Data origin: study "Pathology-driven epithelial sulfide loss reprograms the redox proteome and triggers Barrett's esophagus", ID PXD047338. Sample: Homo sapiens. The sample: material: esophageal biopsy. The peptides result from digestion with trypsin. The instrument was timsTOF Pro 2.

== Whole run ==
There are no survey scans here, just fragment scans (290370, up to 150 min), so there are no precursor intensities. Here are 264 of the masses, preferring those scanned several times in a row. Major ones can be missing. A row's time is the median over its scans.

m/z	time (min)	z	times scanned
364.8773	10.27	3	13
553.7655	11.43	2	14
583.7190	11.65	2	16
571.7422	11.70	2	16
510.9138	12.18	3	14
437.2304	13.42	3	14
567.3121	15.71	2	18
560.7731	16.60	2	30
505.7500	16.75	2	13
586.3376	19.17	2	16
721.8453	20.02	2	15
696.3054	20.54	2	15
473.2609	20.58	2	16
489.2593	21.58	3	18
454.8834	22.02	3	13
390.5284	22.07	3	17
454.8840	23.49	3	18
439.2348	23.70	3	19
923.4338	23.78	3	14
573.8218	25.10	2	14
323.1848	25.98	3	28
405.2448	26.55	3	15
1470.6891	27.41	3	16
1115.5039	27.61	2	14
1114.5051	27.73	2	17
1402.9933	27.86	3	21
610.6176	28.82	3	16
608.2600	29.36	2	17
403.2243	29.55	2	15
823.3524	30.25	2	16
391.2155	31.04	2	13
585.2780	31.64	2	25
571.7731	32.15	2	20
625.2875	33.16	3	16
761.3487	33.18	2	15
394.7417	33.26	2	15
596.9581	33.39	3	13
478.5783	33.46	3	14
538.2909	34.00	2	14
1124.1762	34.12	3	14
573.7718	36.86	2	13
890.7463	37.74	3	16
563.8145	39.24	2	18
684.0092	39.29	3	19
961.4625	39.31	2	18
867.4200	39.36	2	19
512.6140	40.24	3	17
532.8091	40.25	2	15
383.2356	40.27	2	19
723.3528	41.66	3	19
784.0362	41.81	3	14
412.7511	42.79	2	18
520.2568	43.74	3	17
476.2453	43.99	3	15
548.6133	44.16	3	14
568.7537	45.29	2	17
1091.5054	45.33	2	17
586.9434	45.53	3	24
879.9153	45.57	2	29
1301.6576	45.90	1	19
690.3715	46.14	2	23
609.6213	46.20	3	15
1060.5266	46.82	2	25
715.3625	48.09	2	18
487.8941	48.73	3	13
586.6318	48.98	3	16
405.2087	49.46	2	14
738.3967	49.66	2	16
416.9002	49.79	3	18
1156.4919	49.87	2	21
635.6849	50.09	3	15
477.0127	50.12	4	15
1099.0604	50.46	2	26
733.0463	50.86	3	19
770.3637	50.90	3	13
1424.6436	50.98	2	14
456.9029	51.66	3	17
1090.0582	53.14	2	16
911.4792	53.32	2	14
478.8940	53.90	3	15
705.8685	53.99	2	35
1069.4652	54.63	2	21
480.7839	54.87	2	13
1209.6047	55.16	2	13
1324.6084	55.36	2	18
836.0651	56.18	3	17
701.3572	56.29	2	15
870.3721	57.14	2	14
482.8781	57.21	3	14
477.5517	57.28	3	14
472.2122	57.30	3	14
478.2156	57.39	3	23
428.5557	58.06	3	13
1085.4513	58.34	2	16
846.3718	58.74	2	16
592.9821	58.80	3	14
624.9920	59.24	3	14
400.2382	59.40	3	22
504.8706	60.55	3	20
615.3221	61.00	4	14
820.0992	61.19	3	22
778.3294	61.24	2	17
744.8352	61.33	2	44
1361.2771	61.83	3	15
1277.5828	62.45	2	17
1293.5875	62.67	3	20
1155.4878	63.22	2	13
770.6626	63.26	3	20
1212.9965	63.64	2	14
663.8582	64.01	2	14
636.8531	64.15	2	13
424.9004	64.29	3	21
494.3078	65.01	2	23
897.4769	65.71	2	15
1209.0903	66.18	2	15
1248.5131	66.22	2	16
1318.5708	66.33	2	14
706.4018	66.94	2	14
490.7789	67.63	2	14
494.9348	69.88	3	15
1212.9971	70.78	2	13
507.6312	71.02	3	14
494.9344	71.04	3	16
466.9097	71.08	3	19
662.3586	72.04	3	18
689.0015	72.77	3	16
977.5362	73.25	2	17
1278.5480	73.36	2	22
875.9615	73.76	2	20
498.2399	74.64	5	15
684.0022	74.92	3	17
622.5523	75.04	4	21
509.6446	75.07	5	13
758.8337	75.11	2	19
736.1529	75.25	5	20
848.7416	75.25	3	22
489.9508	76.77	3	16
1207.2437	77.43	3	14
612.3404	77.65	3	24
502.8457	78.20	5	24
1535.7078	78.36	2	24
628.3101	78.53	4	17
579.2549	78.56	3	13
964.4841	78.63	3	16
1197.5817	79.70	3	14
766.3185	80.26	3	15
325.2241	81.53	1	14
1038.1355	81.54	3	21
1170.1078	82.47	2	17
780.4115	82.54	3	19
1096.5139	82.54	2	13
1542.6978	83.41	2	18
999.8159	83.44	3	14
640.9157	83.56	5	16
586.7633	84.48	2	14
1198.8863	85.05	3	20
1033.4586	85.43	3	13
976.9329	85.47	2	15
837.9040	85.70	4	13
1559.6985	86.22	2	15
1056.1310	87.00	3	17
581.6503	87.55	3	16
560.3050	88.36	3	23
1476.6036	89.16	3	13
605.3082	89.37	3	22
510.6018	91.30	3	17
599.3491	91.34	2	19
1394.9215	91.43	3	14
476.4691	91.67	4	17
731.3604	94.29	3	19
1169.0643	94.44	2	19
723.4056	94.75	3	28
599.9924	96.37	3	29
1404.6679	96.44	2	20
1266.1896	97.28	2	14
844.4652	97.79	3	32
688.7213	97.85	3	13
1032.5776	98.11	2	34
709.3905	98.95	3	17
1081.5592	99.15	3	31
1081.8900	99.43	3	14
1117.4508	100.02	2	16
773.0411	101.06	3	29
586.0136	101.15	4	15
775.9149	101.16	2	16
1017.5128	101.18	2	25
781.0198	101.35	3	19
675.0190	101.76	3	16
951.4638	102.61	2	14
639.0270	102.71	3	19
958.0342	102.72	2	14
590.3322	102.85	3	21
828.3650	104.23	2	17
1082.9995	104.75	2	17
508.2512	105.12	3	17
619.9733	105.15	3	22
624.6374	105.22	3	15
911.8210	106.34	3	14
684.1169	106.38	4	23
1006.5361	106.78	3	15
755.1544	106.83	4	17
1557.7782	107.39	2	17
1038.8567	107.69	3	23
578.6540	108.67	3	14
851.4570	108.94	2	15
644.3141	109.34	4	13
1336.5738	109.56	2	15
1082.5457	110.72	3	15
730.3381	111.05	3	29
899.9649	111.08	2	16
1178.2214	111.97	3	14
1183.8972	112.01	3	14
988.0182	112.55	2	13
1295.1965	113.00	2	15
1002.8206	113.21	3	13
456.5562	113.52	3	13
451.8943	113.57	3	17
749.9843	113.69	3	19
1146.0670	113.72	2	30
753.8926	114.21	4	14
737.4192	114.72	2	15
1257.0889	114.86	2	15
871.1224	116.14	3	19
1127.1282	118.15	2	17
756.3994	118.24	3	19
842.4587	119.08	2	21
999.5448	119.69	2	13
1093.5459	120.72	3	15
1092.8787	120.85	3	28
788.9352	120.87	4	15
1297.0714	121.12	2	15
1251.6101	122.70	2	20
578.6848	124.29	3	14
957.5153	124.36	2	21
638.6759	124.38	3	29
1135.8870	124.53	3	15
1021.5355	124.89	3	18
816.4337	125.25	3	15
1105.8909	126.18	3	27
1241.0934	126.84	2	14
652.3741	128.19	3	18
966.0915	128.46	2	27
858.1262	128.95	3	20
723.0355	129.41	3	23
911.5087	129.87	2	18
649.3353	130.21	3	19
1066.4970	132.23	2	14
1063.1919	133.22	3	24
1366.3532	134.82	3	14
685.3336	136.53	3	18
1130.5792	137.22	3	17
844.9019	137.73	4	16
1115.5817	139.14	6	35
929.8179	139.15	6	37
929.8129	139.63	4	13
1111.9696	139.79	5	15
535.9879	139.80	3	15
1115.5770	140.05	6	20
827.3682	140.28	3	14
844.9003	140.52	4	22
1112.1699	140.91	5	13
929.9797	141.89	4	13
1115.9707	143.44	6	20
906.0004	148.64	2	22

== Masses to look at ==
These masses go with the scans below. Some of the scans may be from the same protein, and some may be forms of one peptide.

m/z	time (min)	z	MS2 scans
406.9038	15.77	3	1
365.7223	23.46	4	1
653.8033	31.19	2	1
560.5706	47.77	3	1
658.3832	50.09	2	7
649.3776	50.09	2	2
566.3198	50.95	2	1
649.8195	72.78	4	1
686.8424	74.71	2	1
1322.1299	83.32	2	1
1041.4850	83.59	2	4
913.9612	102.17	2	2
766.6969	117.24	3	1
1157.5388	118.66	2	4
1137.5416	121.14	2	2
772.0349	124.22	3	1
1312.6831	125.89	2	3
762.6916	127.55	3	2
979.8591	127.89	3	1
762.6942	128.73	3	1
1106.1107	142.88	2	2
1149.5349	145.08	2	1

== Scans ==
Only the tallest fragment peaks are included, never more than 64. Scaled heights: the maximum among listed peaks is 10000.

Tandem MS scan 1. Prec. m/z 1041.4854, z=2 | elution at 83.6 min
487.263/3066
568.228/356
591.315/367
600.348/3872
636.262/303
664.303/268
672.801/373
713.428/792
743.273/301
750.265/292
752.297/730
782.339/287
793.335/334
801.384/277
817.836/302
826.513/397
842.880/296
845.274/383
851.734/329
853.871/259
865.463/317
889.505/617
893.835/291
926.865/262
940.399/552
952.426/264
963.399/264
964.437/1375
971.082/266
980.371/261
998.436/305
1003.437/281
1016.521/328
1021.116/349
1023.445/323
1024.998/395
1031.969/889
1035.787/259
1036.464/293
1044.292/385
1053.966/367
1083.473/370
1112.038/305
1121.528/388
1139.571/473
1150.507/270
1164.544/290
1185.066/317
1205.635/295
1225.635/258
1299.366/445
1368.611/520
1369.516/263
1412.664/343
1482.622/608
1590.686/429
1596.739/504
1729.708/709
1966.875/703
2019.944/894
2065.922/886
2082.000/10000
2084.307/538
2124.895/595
Fragment annotation: y6 = 600.348, y5 = 487.263, y7 = 713.428, b12 = 1482.622, y8 = 826.513, b8 = 980.371
Best match: NLEYDDETM(+15.99)ELILPSGAR (prob. 0.90)
Protein: Cytoplasmic 60S subunit biogenesis factor ZNF622 (ZNF622, Q969S3)

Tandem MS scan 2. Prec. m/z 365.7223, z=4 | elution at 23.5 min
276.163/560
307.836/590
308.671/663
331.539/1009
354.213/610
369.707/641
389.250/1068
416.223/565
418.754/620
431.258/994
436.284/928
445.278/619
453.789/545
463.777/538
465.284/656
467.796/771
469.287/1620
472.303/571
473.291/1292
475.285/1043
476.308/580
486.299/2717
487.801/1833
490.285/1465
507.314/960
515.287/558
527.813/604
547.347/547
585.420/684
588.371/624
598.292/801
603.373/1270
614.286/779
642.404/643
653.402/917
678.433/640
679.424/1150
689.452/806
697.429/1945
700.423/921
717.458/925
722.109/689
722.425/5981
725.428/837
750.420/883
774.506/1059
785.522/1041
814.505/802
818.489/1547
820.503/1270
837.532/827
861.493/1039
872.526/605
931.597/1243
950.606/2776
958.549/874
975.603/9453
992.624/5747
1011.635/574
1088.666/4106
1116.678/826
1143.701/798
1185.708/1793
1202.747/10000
Fragment annotation: y10 = 1202.747, y8-NH3 = 975.603, y6-NH3 = 722.425, y8 = 992.624, y9-NH3 = 1088.666, y4 = 486.299, b8²⁺ = 487.801, y10-NH3 = 1185.708, b7 = 818.489, y3 = 389.250, y8³⁺ = 331.539, PRPR internal = 507.314, y5 = 642.404, b9-NH3²⁺ = 527.813, y2 = 276.163
Best match: EKPLPRPRPLTR (prob. 0.90)
Protein: Ribosome biogenesis regulatory protein homolog (RRS1, Q15050)

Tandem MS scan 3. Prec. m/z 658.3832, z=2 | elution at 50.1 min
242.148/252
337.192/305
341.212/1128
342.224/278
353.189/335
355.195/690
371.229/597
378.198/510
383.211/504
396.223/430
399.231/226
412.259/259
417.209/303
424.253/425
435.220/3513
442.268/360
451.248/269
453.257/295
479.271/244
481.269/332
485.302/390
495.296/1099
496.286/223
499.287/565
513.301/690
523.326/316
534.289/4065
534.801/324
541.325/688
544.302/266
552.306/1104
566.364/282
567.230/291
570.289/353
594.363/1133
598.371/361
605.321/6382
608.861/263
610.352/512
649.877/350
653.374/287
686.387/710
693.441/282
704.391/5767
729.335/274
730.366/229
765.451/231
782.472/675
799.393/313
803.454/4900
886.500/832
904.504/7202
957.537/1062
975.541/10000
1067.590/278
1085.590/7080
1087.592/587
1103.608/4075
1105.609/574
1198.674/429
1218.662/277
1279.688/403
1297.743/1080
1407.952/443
Fragment annotation: y11 = 975.541, y10 = 904.504, y12-H2O = 1085.590, y7 = 605.321, y8 = 704.391, y9 = 803.454, y12 = 1103.608, y6 = 534.289, y5 = 435.220, b6-H2O = 594.363, b3 = 341.212, y12²⁺ = 552.306, b5-H2O = 495.296, y11-H2O = 957.537, y10-H2O = 886.500, y8-H2O = 686.387, b5 = 513.301, b8 = 782.472, ATVV internal = 371.229, y4 = 378.198, y13-H2O = 1198.674, precursor-NH3²⁺ = 649.877, y5-H2O = 417.209, b7-H2O = 693.441, b4 = 412.259, LQ internal = 242.148, y11-H2O²⁺ = 479.271, b8-NH3 = 765.451
Best match: VLQATVVAVGSGSK (prob. 0.99)
Protein: 10 kDa heat shock protein, mitochondrial (HSPE1, P61604)

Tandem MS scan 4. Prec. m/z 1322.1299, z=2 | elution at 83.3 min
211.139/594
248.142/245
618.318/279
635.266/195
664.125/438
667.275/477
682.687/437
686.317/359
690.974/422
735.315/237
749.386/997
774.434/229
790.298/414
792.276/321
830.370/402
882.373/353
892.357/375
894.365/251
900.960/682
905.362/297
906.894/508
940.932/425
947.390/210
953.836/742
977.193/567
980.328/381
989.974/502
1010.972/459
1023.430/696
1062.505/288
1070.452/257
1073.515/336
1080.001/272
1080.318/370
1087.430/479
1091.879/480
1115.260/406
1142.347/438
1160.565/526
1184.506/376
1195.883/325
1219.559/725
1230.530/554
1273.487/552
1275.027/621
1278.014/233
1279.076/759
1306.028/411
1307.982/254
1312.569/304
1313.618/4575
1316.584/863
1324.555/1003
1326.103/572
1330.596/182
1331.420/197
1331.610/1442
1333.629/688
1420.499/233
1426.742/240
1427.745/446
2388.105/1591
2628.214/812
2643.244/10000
Fragment annotation: precursor = 2643.244, y13 = 1313.618, y7 = 749.386, b7 = 892.357, b11-H2O = 1312.569, y10 = 1062.505, y14 = 1426.742, b11 = 1330.596
Best match: FEEVEEEPEVIPGPPSESPGM(+15.99)LTK (prob. 0.60)
Protein: U4/U6 small nuclear ribonucleoprotein Prp3 (PRPF3, O43395), if the peptide is right

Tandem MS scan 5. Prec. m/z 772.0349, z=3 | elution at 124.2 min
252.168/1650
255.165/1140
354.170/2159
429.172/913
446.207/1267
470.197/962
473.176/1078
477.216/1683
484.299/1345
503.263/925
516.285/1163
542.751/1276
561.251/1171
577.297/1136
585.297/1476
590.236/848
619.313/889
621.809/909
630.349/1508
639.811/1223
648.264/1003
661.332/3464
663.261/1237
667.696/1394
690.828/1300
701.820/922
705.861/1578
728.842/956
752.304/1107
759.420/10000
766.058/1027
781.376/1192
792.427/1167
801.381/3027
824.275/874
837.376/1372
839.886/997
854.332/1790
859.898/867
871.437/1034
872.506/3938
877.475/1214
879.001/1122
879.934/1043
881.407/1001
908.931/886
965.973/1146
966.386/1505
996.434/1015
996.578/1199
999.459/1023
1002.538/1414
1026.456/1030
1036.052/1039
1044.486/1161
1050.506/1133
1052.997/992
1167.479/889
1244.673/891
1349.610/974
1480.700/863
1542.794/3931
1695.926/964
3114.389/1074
Fragment annotation: y7 = 759.420, y8 = 872.506, b7 = 837.376, y14-NH3²⁺ = 839.886, b6 = 619.313
Best match: ATFLDAW(+31.99)EAM(+15.99)EELVDEGLVK (prob. 0.40)
Protein: Aldo-keto reductase family 1 member B10 (AKR1B10, O60218), if the peptide is right

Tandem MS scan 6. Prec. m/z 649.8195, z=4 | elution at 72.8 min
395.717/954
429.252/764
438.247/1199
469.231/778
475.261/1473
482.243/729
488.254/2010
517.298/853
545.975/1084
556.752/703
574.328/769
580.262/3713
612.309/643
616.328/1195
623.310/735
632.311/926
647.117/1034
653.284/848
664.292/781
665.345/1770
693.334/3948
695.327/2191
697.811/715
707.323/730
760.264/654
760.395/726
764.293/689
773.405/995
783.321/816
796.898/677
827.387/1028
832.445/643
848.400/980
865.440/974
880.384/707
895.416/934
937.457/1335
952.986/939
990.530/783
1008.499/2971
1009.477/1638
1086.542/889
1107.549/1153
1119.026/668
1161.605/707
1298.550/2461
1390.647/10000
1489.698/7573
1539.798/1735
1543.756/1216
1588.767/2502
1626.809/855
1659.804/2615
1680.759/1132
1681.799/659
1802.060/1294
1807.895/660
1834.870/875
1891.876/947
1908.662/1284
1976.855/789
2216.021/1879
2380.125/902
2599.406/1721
Fragment annotation: y12 = 1390.647, y13 = 1489.698, b5 = 693.334, b4 = 580.262, b8 = 1008.499, y15 = 1659.804, y14 = 1588.767, a5 = 665.345, y4 = 475.261, b7 = 937.457, b9 = 1107.549, y7 = 865.440, y16-NH3²⁺ = 895.416, b7²⁺ = 469.231, y5 = 574.328, b19²⁺ = 1119.026
Best match: FREM(+15.99)IPFAVVGSDHEYQVN(+0.98)GKR (prob. 0.85)
Protein: Septin-9 (SEPTIN9, Q9UHD8)

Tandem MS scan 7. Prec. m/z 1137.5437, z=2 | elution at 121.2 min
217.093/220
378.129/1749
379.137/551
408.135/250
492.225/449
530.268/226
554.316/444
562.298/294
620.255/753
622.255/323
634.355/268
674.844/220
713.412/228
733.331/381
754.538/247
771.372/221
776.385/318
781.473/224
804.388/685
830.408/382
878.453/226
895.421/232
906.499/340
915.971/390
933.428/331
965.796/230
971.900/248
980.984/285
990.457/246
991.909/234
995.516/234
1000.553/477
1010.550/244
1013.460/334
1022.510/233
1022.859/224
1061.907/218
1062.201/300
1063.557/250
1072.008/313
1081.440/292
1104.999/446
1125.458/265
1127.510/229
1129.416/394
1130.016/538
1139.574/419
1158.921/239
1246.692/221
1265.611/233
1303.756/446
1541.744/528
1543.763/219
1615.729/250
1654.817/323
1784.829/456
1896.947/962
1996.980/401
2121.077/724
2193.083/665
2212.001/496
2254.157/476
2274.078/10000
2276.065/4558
Fragment annotation: precursor = 2274.078, y3 = 378.129, b16 = 1896.947, y5 = 620.255, y7 = 804.388, b13 = 1541.744, y6 = 733.331, y8 = 933.428, b14 = 1654.817, y18-H2O²⁺ = 1072.008, b4 = 562.298, b7 = 895.421, b13²⁺ = 771.372
Best match: IREYFGEFGEIEAIELPM(+15.99)D (prob. 0.65) or IREYFGEFGEIEAIELP(+15.99)MD (prob. 0.10)
Protein: Heterogeneous nuclear ribonucleoprotein A/B (HNRNPAB, Q99729), if the peptide is right

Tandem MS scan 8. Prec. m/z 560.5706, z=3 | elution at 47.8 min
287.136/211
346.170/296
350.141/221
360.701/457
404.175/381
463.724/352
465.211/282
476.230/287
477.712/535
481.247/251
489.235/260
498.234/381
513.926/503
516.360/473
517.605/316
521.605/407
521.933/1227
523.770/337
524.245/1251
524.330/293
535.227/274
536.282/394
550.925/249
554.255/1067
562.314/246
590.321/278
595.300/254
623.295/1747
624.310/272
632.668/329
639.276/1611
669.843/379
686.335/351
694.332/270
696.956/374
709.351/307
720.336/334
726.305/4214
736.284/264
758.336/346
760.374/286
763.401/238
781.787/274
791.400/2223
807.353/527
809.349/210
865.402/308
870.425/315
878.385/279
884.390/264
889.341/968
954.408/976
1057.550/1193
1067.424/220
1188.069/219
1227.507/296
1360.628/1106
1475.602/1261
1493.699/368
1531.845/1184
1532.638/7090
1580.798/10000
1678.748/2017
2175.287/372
Fragment annotation: y13 = 1532.638, y6 = 726.305, b5 = 623.295, y5 = 639.276, y12 = 1475.602, y4 = 524.245, b8 = 954.408, y7 = 889.341, b8²⁺ = 477.712, b6 = 720.336, b11 = 1227.507, b4 = 476.230, a5 = 595.300
Best match: FGDRFPAM(+31.99)SDAYDR (prob. 0.90)
Protein: Purine nucleoside phosphorylase (PNP, P00491)

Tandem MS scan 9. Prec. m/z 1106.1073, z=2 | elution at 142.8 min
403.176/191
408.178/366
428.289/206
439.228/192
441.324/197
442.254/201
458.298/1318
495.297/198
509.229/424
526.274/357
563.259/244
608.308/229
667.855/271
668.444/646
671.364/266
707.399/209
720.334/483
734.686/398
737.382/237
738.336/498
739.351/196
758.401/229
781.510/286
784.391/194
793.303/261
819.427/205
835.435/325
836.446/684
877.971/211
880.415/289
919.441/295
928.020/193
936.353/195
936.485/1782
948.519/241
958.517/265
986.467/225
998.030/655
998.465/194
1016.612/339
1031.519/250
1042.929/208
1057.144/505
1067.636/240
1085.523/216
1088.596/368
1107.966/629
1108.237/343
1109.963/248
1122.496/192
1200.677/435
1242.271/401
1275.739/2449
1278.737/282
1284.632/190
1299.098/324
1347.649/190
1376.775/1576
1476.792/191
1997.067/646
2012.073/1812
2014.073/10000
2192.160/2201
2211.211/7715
Fragment annotation: precursor = 2211.211, y11 = 1275.739, b8 = 936.485, y12 = 1376.775, y4 = 458.298, y17-H2O²⁺ = 998.030, b7 = 835.435, y16²⁺ = 958.517, PYSFL internal = 608.308
Best match: VVPYFTQTPYSFLPLPTIK (prob. 0.90)
Protein: Basement membrane-specific heparan sulfate proteoglycan core protein (HSPG2, P98160)

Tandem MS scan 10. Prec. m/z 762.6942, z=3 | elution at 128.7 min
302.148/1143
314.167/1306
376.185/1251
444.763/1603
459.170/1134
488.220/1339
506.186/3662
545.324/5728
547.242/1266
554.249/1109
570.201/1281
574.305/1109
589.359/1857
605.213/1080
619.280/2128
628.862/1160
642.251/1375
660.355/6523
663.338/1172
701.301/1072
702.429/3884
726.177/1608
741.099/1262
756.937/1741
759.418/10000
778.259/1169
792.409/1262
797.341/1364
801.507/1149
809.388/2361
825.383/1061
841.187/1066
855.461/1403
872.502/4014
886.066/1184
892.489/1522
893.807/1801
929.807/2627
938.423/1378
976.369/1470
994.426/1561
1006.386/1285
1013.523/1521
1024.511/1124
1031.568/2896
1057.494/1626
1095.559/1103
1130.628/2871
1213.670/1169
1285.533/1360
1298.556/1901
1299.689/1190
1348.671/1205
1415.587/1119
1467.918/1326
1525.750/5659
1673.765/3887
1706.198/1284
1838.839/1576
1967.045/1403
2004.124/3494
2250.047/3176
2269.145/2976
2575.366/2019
Fragment annotation: y7 = 759.418, y6 = 660.355, y5 = 545.324, y8 = 872.502, DAW(+3.99)E internal = 506.186, b7 = 809.388, y18²⁺ = 1057.494, y8-NH3 = 855.461, b8 = 938.423, b11 = 1285.533, FLD internal = 376.185, y12 = 1348.671, b3-H2O = 302.148, y14-H2O²⁺ = 825.383
Best match: ATFLDAW(+3.99)EAM(+15.99)EELVDEGLVK (prob. 0.35)
Protein: Aldo-keto reductase family 1 member B10 (AKR1B10, O60218), if the peptide is right

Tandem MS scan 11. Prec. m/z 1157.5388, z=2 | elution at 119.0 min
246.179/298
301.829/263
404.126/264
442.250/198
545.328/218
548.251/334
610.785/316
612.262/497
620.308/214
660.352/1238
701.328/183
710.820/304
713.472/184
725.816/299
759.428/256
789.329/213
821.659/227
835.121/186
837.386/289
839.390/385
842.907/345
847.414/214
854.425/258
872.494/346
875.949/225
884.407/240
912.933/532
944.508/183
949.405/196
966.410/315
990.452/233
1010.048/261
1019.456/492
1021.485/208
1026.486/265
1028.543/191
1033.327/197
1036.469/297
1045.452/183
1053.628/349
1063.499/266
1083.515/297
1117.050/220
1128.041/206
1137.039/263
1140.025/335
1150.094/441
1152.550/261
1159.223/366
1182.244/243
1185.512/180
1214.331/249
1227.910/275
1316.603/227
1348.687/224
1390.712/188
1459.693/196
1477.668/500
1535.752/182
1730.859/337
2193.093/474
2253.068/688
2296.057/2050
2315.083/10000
Fragment annotation: y6 = 660.352, b9-H2O = 1019.456, y14-H2O²⁺ = 839.390, y8 = 872.494, b8 = 966.410, y2 = 246.179, b7 = 837.386, y7 = 759.428, y12 = 1348.687, y5 = 545.328, y13-H2O = 1459.693
Best match: ATFLDAW(+31.99)EAM(+15.99)EELVDEGLVK (prob. 0.35)
Protein: Aldo-keto reductase family 1 member B10 (AKR1B10, O60218), if the peptide is right

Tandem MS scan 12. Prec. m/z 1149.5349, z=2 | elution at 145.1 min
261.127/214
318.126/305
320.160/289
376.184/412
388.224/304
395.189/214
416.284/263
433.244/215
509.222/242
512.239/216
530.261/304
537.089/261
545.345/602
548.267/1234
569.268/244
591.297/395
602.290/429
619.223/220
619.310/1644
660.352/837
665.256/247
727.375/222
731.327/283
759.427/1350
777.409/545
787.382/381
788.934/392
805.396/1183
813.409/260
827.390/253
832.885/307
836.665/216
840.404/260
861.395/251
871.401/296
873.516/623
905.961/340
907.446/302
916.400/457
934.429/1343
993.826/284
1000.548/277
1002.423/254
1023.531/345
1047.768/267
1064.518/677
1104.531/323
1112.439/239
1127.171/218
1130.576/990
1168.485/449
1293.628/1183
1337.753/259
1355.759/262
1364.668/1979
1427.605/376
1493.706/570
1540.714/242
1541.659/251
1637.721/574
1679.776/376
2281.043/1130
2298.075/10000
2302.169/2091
Fragment annotation: precursor = 2298.075, y12 = 1364.668, b6 = 619.310, y7 = 759.427, b8 = 934.429, b5 = 548.267, b7 = 805.396, y11 = 1293.628, y10 = 1130.576, y6 = 660.352, y13 = 1493.706, b10 = 1168.485, FLD internal = 376.184, b7-H2O = 787.382, y14 = 1679.776, b5-H2O = 530.261, b3 = 320.160, y4 = 416.284, y14²⁺ = 840.404, b4 = 433.244
Best match: ATFLDAWEAM(+31.99)EELVDEGLVK (prob. 0.90)
Protein: Aldo-keto reductase family 1 member B10 (AKR1B10, O60218)

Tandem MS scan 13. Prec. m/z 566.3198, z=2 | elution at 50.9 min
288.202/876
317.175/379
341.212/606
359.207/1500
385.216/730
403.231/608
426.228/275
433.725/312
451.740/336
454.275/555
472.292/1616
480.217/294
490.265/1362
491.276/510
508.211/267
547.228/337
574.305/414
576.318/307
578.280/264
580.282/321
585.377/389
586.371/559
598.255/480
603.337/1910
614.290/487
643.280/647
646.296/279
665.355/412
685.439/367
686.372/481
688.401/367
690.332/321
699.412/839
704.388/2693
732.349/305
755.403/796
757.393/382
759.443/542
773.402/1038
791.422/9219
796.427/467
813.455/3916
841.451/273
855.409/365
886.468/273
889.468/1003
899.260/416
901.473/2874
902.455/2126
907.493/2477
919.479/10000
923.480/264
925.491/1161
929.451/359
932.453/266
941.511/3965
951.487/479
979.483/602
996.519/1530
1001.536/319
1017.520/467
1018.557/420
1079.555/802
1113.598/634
Fragment annotation: y8 = 919.479, y7 = 791.422, y8-H2O = 901.473, y6 = 704.388, y8-NH3 = 902.455, y5 = 603.337, y4 = 490.265, y7-H2O = 773.402, y2 = 288.202, y3-H2O = 385.216, y3 = 403.231, b3 = 341.212, y6-H2O = 686.372, y9 = 1018.557, y8-NH3²⁺ = 451.740, y9-NH3 = 1001.536
Best match: LVQSTLSDLR (prob. 0.99)
Protein: Sulfiredoxin-1 (SRXN1, Q9BYN0)

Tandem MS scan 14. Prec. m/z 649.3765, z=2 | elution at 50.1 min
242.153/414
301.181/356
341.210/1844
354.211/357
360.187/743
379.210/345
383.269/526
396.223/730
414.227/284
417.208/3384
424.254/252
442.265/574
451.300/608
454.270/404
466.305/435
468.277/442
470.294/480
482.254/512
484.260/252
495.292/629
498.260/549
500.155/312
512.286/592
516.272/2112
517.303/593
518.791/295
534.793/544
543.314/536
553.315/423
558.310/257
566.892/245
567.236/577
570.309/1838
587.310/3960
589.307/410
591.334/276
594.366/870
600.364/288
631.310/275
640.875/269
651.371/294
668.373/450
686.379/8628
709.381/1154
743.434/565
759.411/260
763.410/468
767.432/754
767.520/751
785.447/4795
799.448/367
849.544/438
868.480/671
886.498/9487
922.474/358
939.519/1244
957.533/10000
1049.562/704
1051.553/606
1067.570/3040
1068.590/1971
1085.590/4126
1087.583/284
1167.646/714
Fragment annotation: y11 = 957.533, y10 = 886.498, y8 = 686.379, y9 = 785.447, y12 = 1085.590, y7 = 587.310, y5 = 417.208, y12-H2O = 1067.570, y6 = 516.272, y11-H2O = 939.519, y9-H2O = 767.432, y4 = 360.187, y10-H2O = 868.480, b5-H2O = 495.292, y6-H2O = 498.260, y8-H2O = 668.373, y13-NH3²⁺ = 591.334
Best match: VLQATVVAVGS(-18.01)GSK (prob. 0.45) or VLQATVVAVGSGS(-18.01)K (prob. 0.45)
Protein: 10 kDa heat shock protein, mitochondrial (HSPE1, P61604)

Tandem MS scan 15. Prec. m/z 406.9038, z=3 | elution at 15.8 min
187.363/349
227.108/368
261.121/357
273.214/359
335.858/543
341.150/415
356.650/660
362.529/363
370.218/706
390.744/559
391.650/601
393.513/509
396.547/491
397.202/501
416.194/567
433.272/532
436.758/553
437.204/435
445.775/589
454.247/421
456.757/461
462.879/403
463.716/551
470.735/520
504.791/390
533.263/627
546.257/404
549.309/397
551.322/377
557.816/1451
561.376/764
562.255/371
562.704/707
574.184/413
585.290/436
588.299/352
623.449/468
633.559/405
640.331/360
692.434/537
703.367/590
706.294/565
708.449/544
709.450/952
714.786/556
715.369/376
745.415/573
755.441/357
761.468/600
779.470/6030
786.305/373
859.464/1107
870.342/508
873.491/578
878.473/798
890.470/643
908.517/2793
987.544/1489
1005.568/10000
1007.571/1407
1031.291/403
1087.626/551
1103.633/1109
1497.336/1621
Fragment annotation: y9 = 1005.568, y7 = 779.470, y8 = 908.517, y9-H2O = 987.544, y5 = 561.376, y7-H2O = 761.468, y10-NH3 = 1087.626, y6 = 708.449, y4 = 433.272
Best match: NVPEAFKGTKK (prob. 0.90)
Protein: WW domain-binding protein 2 (WBP2, Q969T9)

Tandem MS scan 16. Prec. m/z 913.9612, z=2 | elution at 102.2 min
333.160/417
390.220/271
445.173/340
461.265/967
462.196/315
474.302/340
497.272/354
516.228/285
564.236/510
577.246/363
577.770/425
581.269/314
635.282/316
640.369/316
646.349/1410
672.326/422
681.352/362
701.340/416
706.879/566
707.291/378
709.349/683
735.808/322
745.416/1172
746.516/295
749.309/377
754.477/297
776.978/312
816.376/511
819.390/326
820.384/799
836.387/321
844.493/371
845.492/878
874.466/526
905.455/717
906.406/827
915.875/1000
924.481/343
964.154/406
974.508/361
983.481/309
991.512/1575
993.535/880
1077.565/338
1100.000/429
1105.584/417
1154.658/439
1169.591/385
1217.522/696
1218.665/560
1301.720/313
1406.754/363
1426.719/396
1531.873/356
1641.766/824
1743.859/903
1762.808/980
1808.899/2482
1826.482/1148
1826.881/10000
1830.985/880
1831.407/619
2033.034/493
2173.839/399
Fragment annotation: y10 = 991.512, y7 = 646.349, y8 = 745.416, y5 = 461.265, precursor-NH3²⁺ = 905.455, y12 = 1218.665, b3 = 333.160, y9 = 844.493, y10-NH3 = 974.508, b4-NH3 = 445.173, b7 = 836.387, b4 = 462.196, y13-CH4SO = 1301.720
Best match: QGFEFNIM(+15.99)VVGQSGLGK (prob. 0.99)
Protein: Septin-9 (SEPTIN9, Q9UHD8)

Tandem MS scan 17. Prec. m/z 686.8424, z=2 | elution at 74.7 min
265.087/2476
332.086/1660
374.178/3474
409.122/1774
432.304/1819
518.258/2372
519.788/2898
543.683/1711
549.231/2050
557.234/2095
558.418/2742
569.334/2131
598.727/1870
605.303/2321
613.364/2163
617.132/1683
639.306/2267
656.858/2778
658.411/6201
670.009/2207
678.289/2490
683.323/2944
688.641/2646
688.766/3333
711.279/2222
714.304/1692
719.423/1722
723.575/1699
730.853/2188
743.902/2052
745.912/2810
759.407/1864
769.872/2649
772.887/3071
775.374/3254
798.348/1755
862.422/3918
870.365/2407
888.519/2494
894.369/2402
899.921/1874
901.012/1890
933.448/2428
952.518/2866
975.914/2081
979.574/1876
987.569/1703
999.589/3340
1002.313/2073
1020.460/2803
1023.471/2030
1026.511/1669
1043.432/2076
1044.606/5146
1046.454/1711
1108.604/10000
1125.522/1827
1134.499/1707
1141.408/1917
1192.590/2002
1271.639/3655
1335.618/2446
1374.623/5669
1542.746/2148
Fragment annotation: y10 = 1108.604, y6 = 658.411, y10-CH4SO = 1044.606, y11 = 1271.639, y8 = 952.518, y8-CH4SO = 888.519, b2 = 265.087
Best match: TM(+31.99)GVM(+15.99)FTPLTVK (prob. 0.40)
Protein: Eukaryotic translation initiation factor 3 subunit F (EIF3F, O00303), if the peptide is right

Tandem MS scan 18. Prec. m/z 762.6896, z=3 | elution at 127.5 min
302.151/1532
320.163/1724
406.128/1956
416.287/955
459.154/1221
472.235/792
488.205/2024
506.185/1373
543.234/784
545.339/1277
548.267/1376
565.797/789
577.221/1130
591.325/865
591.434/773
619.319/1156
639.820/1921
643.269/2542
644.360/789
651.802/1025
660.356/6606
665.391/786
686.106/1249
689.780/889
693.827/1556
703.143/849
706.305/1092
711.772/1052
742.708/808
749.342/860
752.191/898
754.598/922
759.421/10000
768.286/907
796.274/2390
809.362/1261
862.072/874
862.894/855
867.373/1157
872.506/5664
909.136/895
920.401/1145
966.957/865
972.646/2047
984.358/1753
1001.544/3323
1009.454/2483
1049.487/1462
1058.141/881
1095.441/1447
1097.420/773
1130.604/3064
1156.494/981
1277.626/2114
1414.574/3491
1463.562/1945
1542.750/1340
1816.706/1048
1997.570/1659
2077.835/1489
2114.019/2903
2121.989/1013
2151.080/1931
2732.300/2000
Against scan 12, the neutral mass is about 12.01 Da lighter. The peaks in common include scan 12's b3, b5, b6, y4, y6 and y7. Shifted by that mass: scan 12's b10 to 1156.494.
Fragment annotation: y7 = 759.421, y6 = 660.356, y8 = 872.506, b12 = 1414.574, y9 = 1001.544, y10 = 1130.604, y18 = 2114.019, b9 = 1009.454, y11 = 1277.626, M(+15.99)EE internal = 406.128, b3 = 320.163, b3-H2O = 302.151, b5 = 548.267, DAW(+3.99)E internal = 506.185, y5 = 545.339, b6 = 619.319, b8-H2O = 920.401, b19-H2O = 2121.989, b10 = 1156.494, y4 = 416.287, y10²⁺ = 565.797
Best match: ATFLDAW(+3.99)EAM(+15.99)EELVDEGLVK (prob. 0.85)
Protein: Aldo-keto reductase family 1 member B10 (AKR1B10, O60218)

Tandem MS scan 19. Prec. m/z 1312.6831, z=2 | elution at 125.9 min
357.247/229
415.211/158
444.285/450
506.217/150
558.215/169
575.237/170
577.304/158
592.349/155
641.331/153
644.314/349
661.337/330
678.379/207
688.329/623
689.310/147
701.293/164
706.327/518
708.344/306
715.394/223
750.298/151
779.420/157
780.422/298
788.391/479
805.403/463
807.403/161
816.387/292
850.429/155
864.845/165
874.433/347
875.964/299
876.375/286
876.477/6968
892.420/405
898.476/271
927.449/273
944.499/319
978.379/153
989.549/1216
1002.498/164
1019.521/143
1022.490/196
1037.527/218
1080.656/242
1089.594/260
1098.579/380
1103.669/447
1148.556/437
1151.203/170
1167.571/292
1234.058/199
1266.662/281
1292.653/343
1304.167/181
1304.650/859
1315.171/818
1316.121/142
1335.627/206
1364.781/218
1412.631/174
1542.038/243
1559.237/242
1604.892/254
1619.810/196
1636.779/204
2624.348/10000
Fragment annotation: precursor = 2624.348, y8 = 876.477, y9 = 989.549, b6-H2O = 688.329, b6 = 706.327, b7-NH3 = 788.391, b7 = 805.403, y4 = 444.285, b10 = 1148.556, b8 = 892.420, b8-H2O = 874.433, y19-NH3²⁺ = 1089.594, y14 = 1604.892, y3 = 357.247, y6 = 678.379, precursor-NH3²⁺ = 1304.167, b5-H2O = 575.237, b9-H2O = 1002.498, y7 = 779.420, b6-NH3 = 689.310
Best match: ESVNYLVSQQNM(+15.99)LLIPTSFSPLK (prob. 0.90)
Protein: Protein NipSnap homolog 3A (NIPSNAP3A, Q9UFN0)

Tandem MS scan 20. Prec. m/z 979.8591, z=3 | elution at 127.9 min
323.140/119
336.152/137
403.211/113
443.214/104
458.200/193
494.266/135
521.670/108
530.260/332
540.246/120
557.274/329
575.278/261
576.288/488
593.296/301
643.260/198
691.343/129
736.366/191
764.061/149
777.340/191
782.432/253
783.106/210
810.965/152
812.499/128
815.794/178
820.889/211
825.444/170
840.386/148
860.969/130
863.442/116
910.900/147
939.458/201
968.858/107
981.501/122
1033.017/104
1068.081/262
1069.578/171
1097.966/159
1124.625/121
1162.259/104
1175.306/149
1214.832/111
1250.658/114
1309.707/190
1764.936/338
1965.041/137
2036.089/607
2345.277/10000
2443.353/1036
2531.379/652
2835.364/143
Fragment annotation: -
Best match: none found

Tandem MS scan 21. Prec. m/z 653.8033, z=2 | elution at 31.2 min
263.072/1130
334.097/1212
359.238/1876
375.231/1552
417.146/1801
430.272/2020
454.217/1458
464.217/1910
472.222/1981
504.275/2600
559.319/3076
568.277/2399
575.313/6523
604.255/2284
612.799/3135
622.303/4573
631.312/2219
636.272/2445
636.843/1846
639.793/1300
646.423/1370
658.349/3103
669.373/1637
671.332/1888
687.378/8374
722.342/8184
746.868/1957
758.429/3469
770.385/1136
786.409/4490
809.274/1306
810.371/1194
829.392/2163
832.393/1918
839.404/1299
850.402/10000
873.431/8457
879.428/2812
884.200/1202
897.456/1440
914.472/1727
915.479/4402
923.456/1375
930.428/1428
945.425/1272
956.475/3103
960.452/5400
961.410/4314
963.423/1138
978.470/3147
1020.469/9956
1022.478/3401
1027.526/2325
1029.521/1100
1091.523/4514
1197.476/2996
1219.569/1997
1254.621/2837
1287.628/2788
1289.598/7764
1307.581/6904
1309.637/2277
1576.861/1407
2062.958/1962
Fragment annotation: y9 = 1020.469, y8 = 873.431, y6 = 687.378, y10 = 1091.523, y7 = 758.429, y9-CH4SO = 956.475, y5 = 559.319, y4 = 430.272, y3 = 359.238, b4-NH3 = 417.146, y6-H2O = 669.373
Best match: NTAM(+15.99)DAQEALAR (prob. 0.99)
Protein: Arginine/serine-rich coiled-coil protein 2 (RSRC2, Q7L4I2)
Looks chimeric with: ESLQQM(+15.99)AEVTR, charge 2, m/z 654.32; its peaks: y3 = 375.231, y4 = 504.275, y5 = 575.313, y7 = 850.402, y8 = 978.470

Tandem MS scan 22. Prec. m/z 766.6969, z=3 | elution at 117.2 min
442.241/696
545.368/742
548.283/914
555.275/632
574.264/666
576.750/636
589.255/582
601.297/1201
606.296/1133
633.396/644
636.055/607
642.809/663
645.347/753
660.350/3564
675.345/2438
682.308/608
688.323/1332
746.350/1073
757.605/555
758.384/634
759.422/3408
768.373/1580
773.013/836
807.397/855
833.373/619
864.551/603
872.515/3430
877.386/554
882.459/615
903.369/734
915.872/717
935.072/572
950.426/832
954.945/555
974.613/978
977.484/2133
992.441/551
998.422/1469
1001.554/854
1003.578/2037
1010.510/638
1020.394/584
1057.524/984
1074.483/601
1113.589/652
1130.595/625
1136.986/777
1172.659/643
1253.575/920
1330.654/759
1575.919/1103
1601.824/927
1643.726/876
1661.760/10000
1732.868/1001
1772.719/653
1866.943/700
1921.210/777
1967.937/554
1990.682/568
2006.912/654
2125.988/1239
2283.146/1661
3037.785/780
Fragment annotation: y14-H2O = 1661.760, y6 = 660.350, y8 = 872.515, y7 = 759.422, y18 = 2125.988, b6-H2O = 601.297, y9 = 1001.554, b8 = 950.426, y12-H2O = 1330.654, y10-NH3 = 1113.589, y10 = 1130.595
Best match: ATFLDAW(+15.99)EAM(+15.99)EELVDEGLVK (prob. 0.40)
Protein: Aldo-keto reductase family 1 member B10 (AKR1B10, O60218), if the peptide is right

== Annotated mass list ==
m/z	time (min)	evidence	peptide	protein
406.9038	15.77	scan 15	NVPEAFKGTKK	WBP2
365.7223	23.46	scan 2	EKPLPRPRPLTR	RRS1
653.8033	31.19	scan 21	NTAM(+15.99)DAQEALAR	RSRC2
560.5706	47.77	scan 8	FGDRFPAM(+31.99)SDAYDR	PNP
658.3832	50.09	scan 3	VLQATVVAVGSGSK	HSPE1
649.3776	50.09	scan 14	VLQATVVAVGS(-18.01)GSK (site uncertain)	HSPE1
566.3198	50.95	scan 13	LVQSTLSDLR	SRXN1
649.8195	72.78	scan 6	FREM(+15.99)IPFAVVGSDHEYQVN(+0.98)GKR	SEPTIN9
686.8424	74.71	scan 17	TM(+31.99)GVM(+15.99)FTPLTVK (only a guess)	EIF3F, if the peptide is right
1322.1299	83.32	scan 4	FEEVEEEPEVIPGPPSESPGM(+15.99)LTK (uncertain)	PRPF3, if the peptide is right
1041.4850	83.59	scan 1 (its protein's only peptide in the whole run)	NLEYDDETM(+15.99)ELILPSGAR	ZNF622 (rests on one peptide)
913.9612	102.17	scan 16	QGFEFNIM(+15.99)VVGQSGLGK	SEPTIN9
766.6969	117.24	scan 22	ATFLDAW(+15.99)EAM(+15.99)EELVDEGLVK (only a guess)	AKR1B10, if the peptide is right
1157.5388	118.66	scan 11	ATFLDAW(+31.99)EAM(+15.99)EELVDEGLVK (only a guess)	AKR1B10, if the peptide is right
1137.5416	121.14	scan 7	IREYFGEFGEIEAIELPM(+15.99)D (uncertain)	HNRNPAB, if the peptide is right
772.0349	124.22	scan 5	ATFLDAW(+31.99)EAM(+15.99)EELVDEGLVK (only a guess)	AKR1B10, if the peptide is right
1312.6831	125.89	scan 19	ESVNYLVSQQNM(+15.99)LLIPTSFSPLK	NIPSNAP3A
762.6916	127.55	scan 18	ATFLDAW(+3.99)EAM(+15.99)EELVDEGLVK	AKR1B10
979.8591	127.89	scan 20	not assigned	-
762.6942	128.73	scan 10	ATFLDAW(+3.99)EAM(+15.99)EELVDEGLVK (only a guess)	AKR1B10, if the peptide is right
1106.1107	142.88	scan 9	VVPYFTQTPYSFLPLPTIK	HSPG2
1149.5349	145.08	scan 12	ATFLDAWEAM(+31.99)EELVDEGLVK	AKR1B10

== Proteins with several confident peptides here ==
- Scans 6 and 16: 2 peptides of Septin-9 (SEPTIN9, Q9UHD8). These scans cover residues 295-311 and 491-512 of its 586 residues.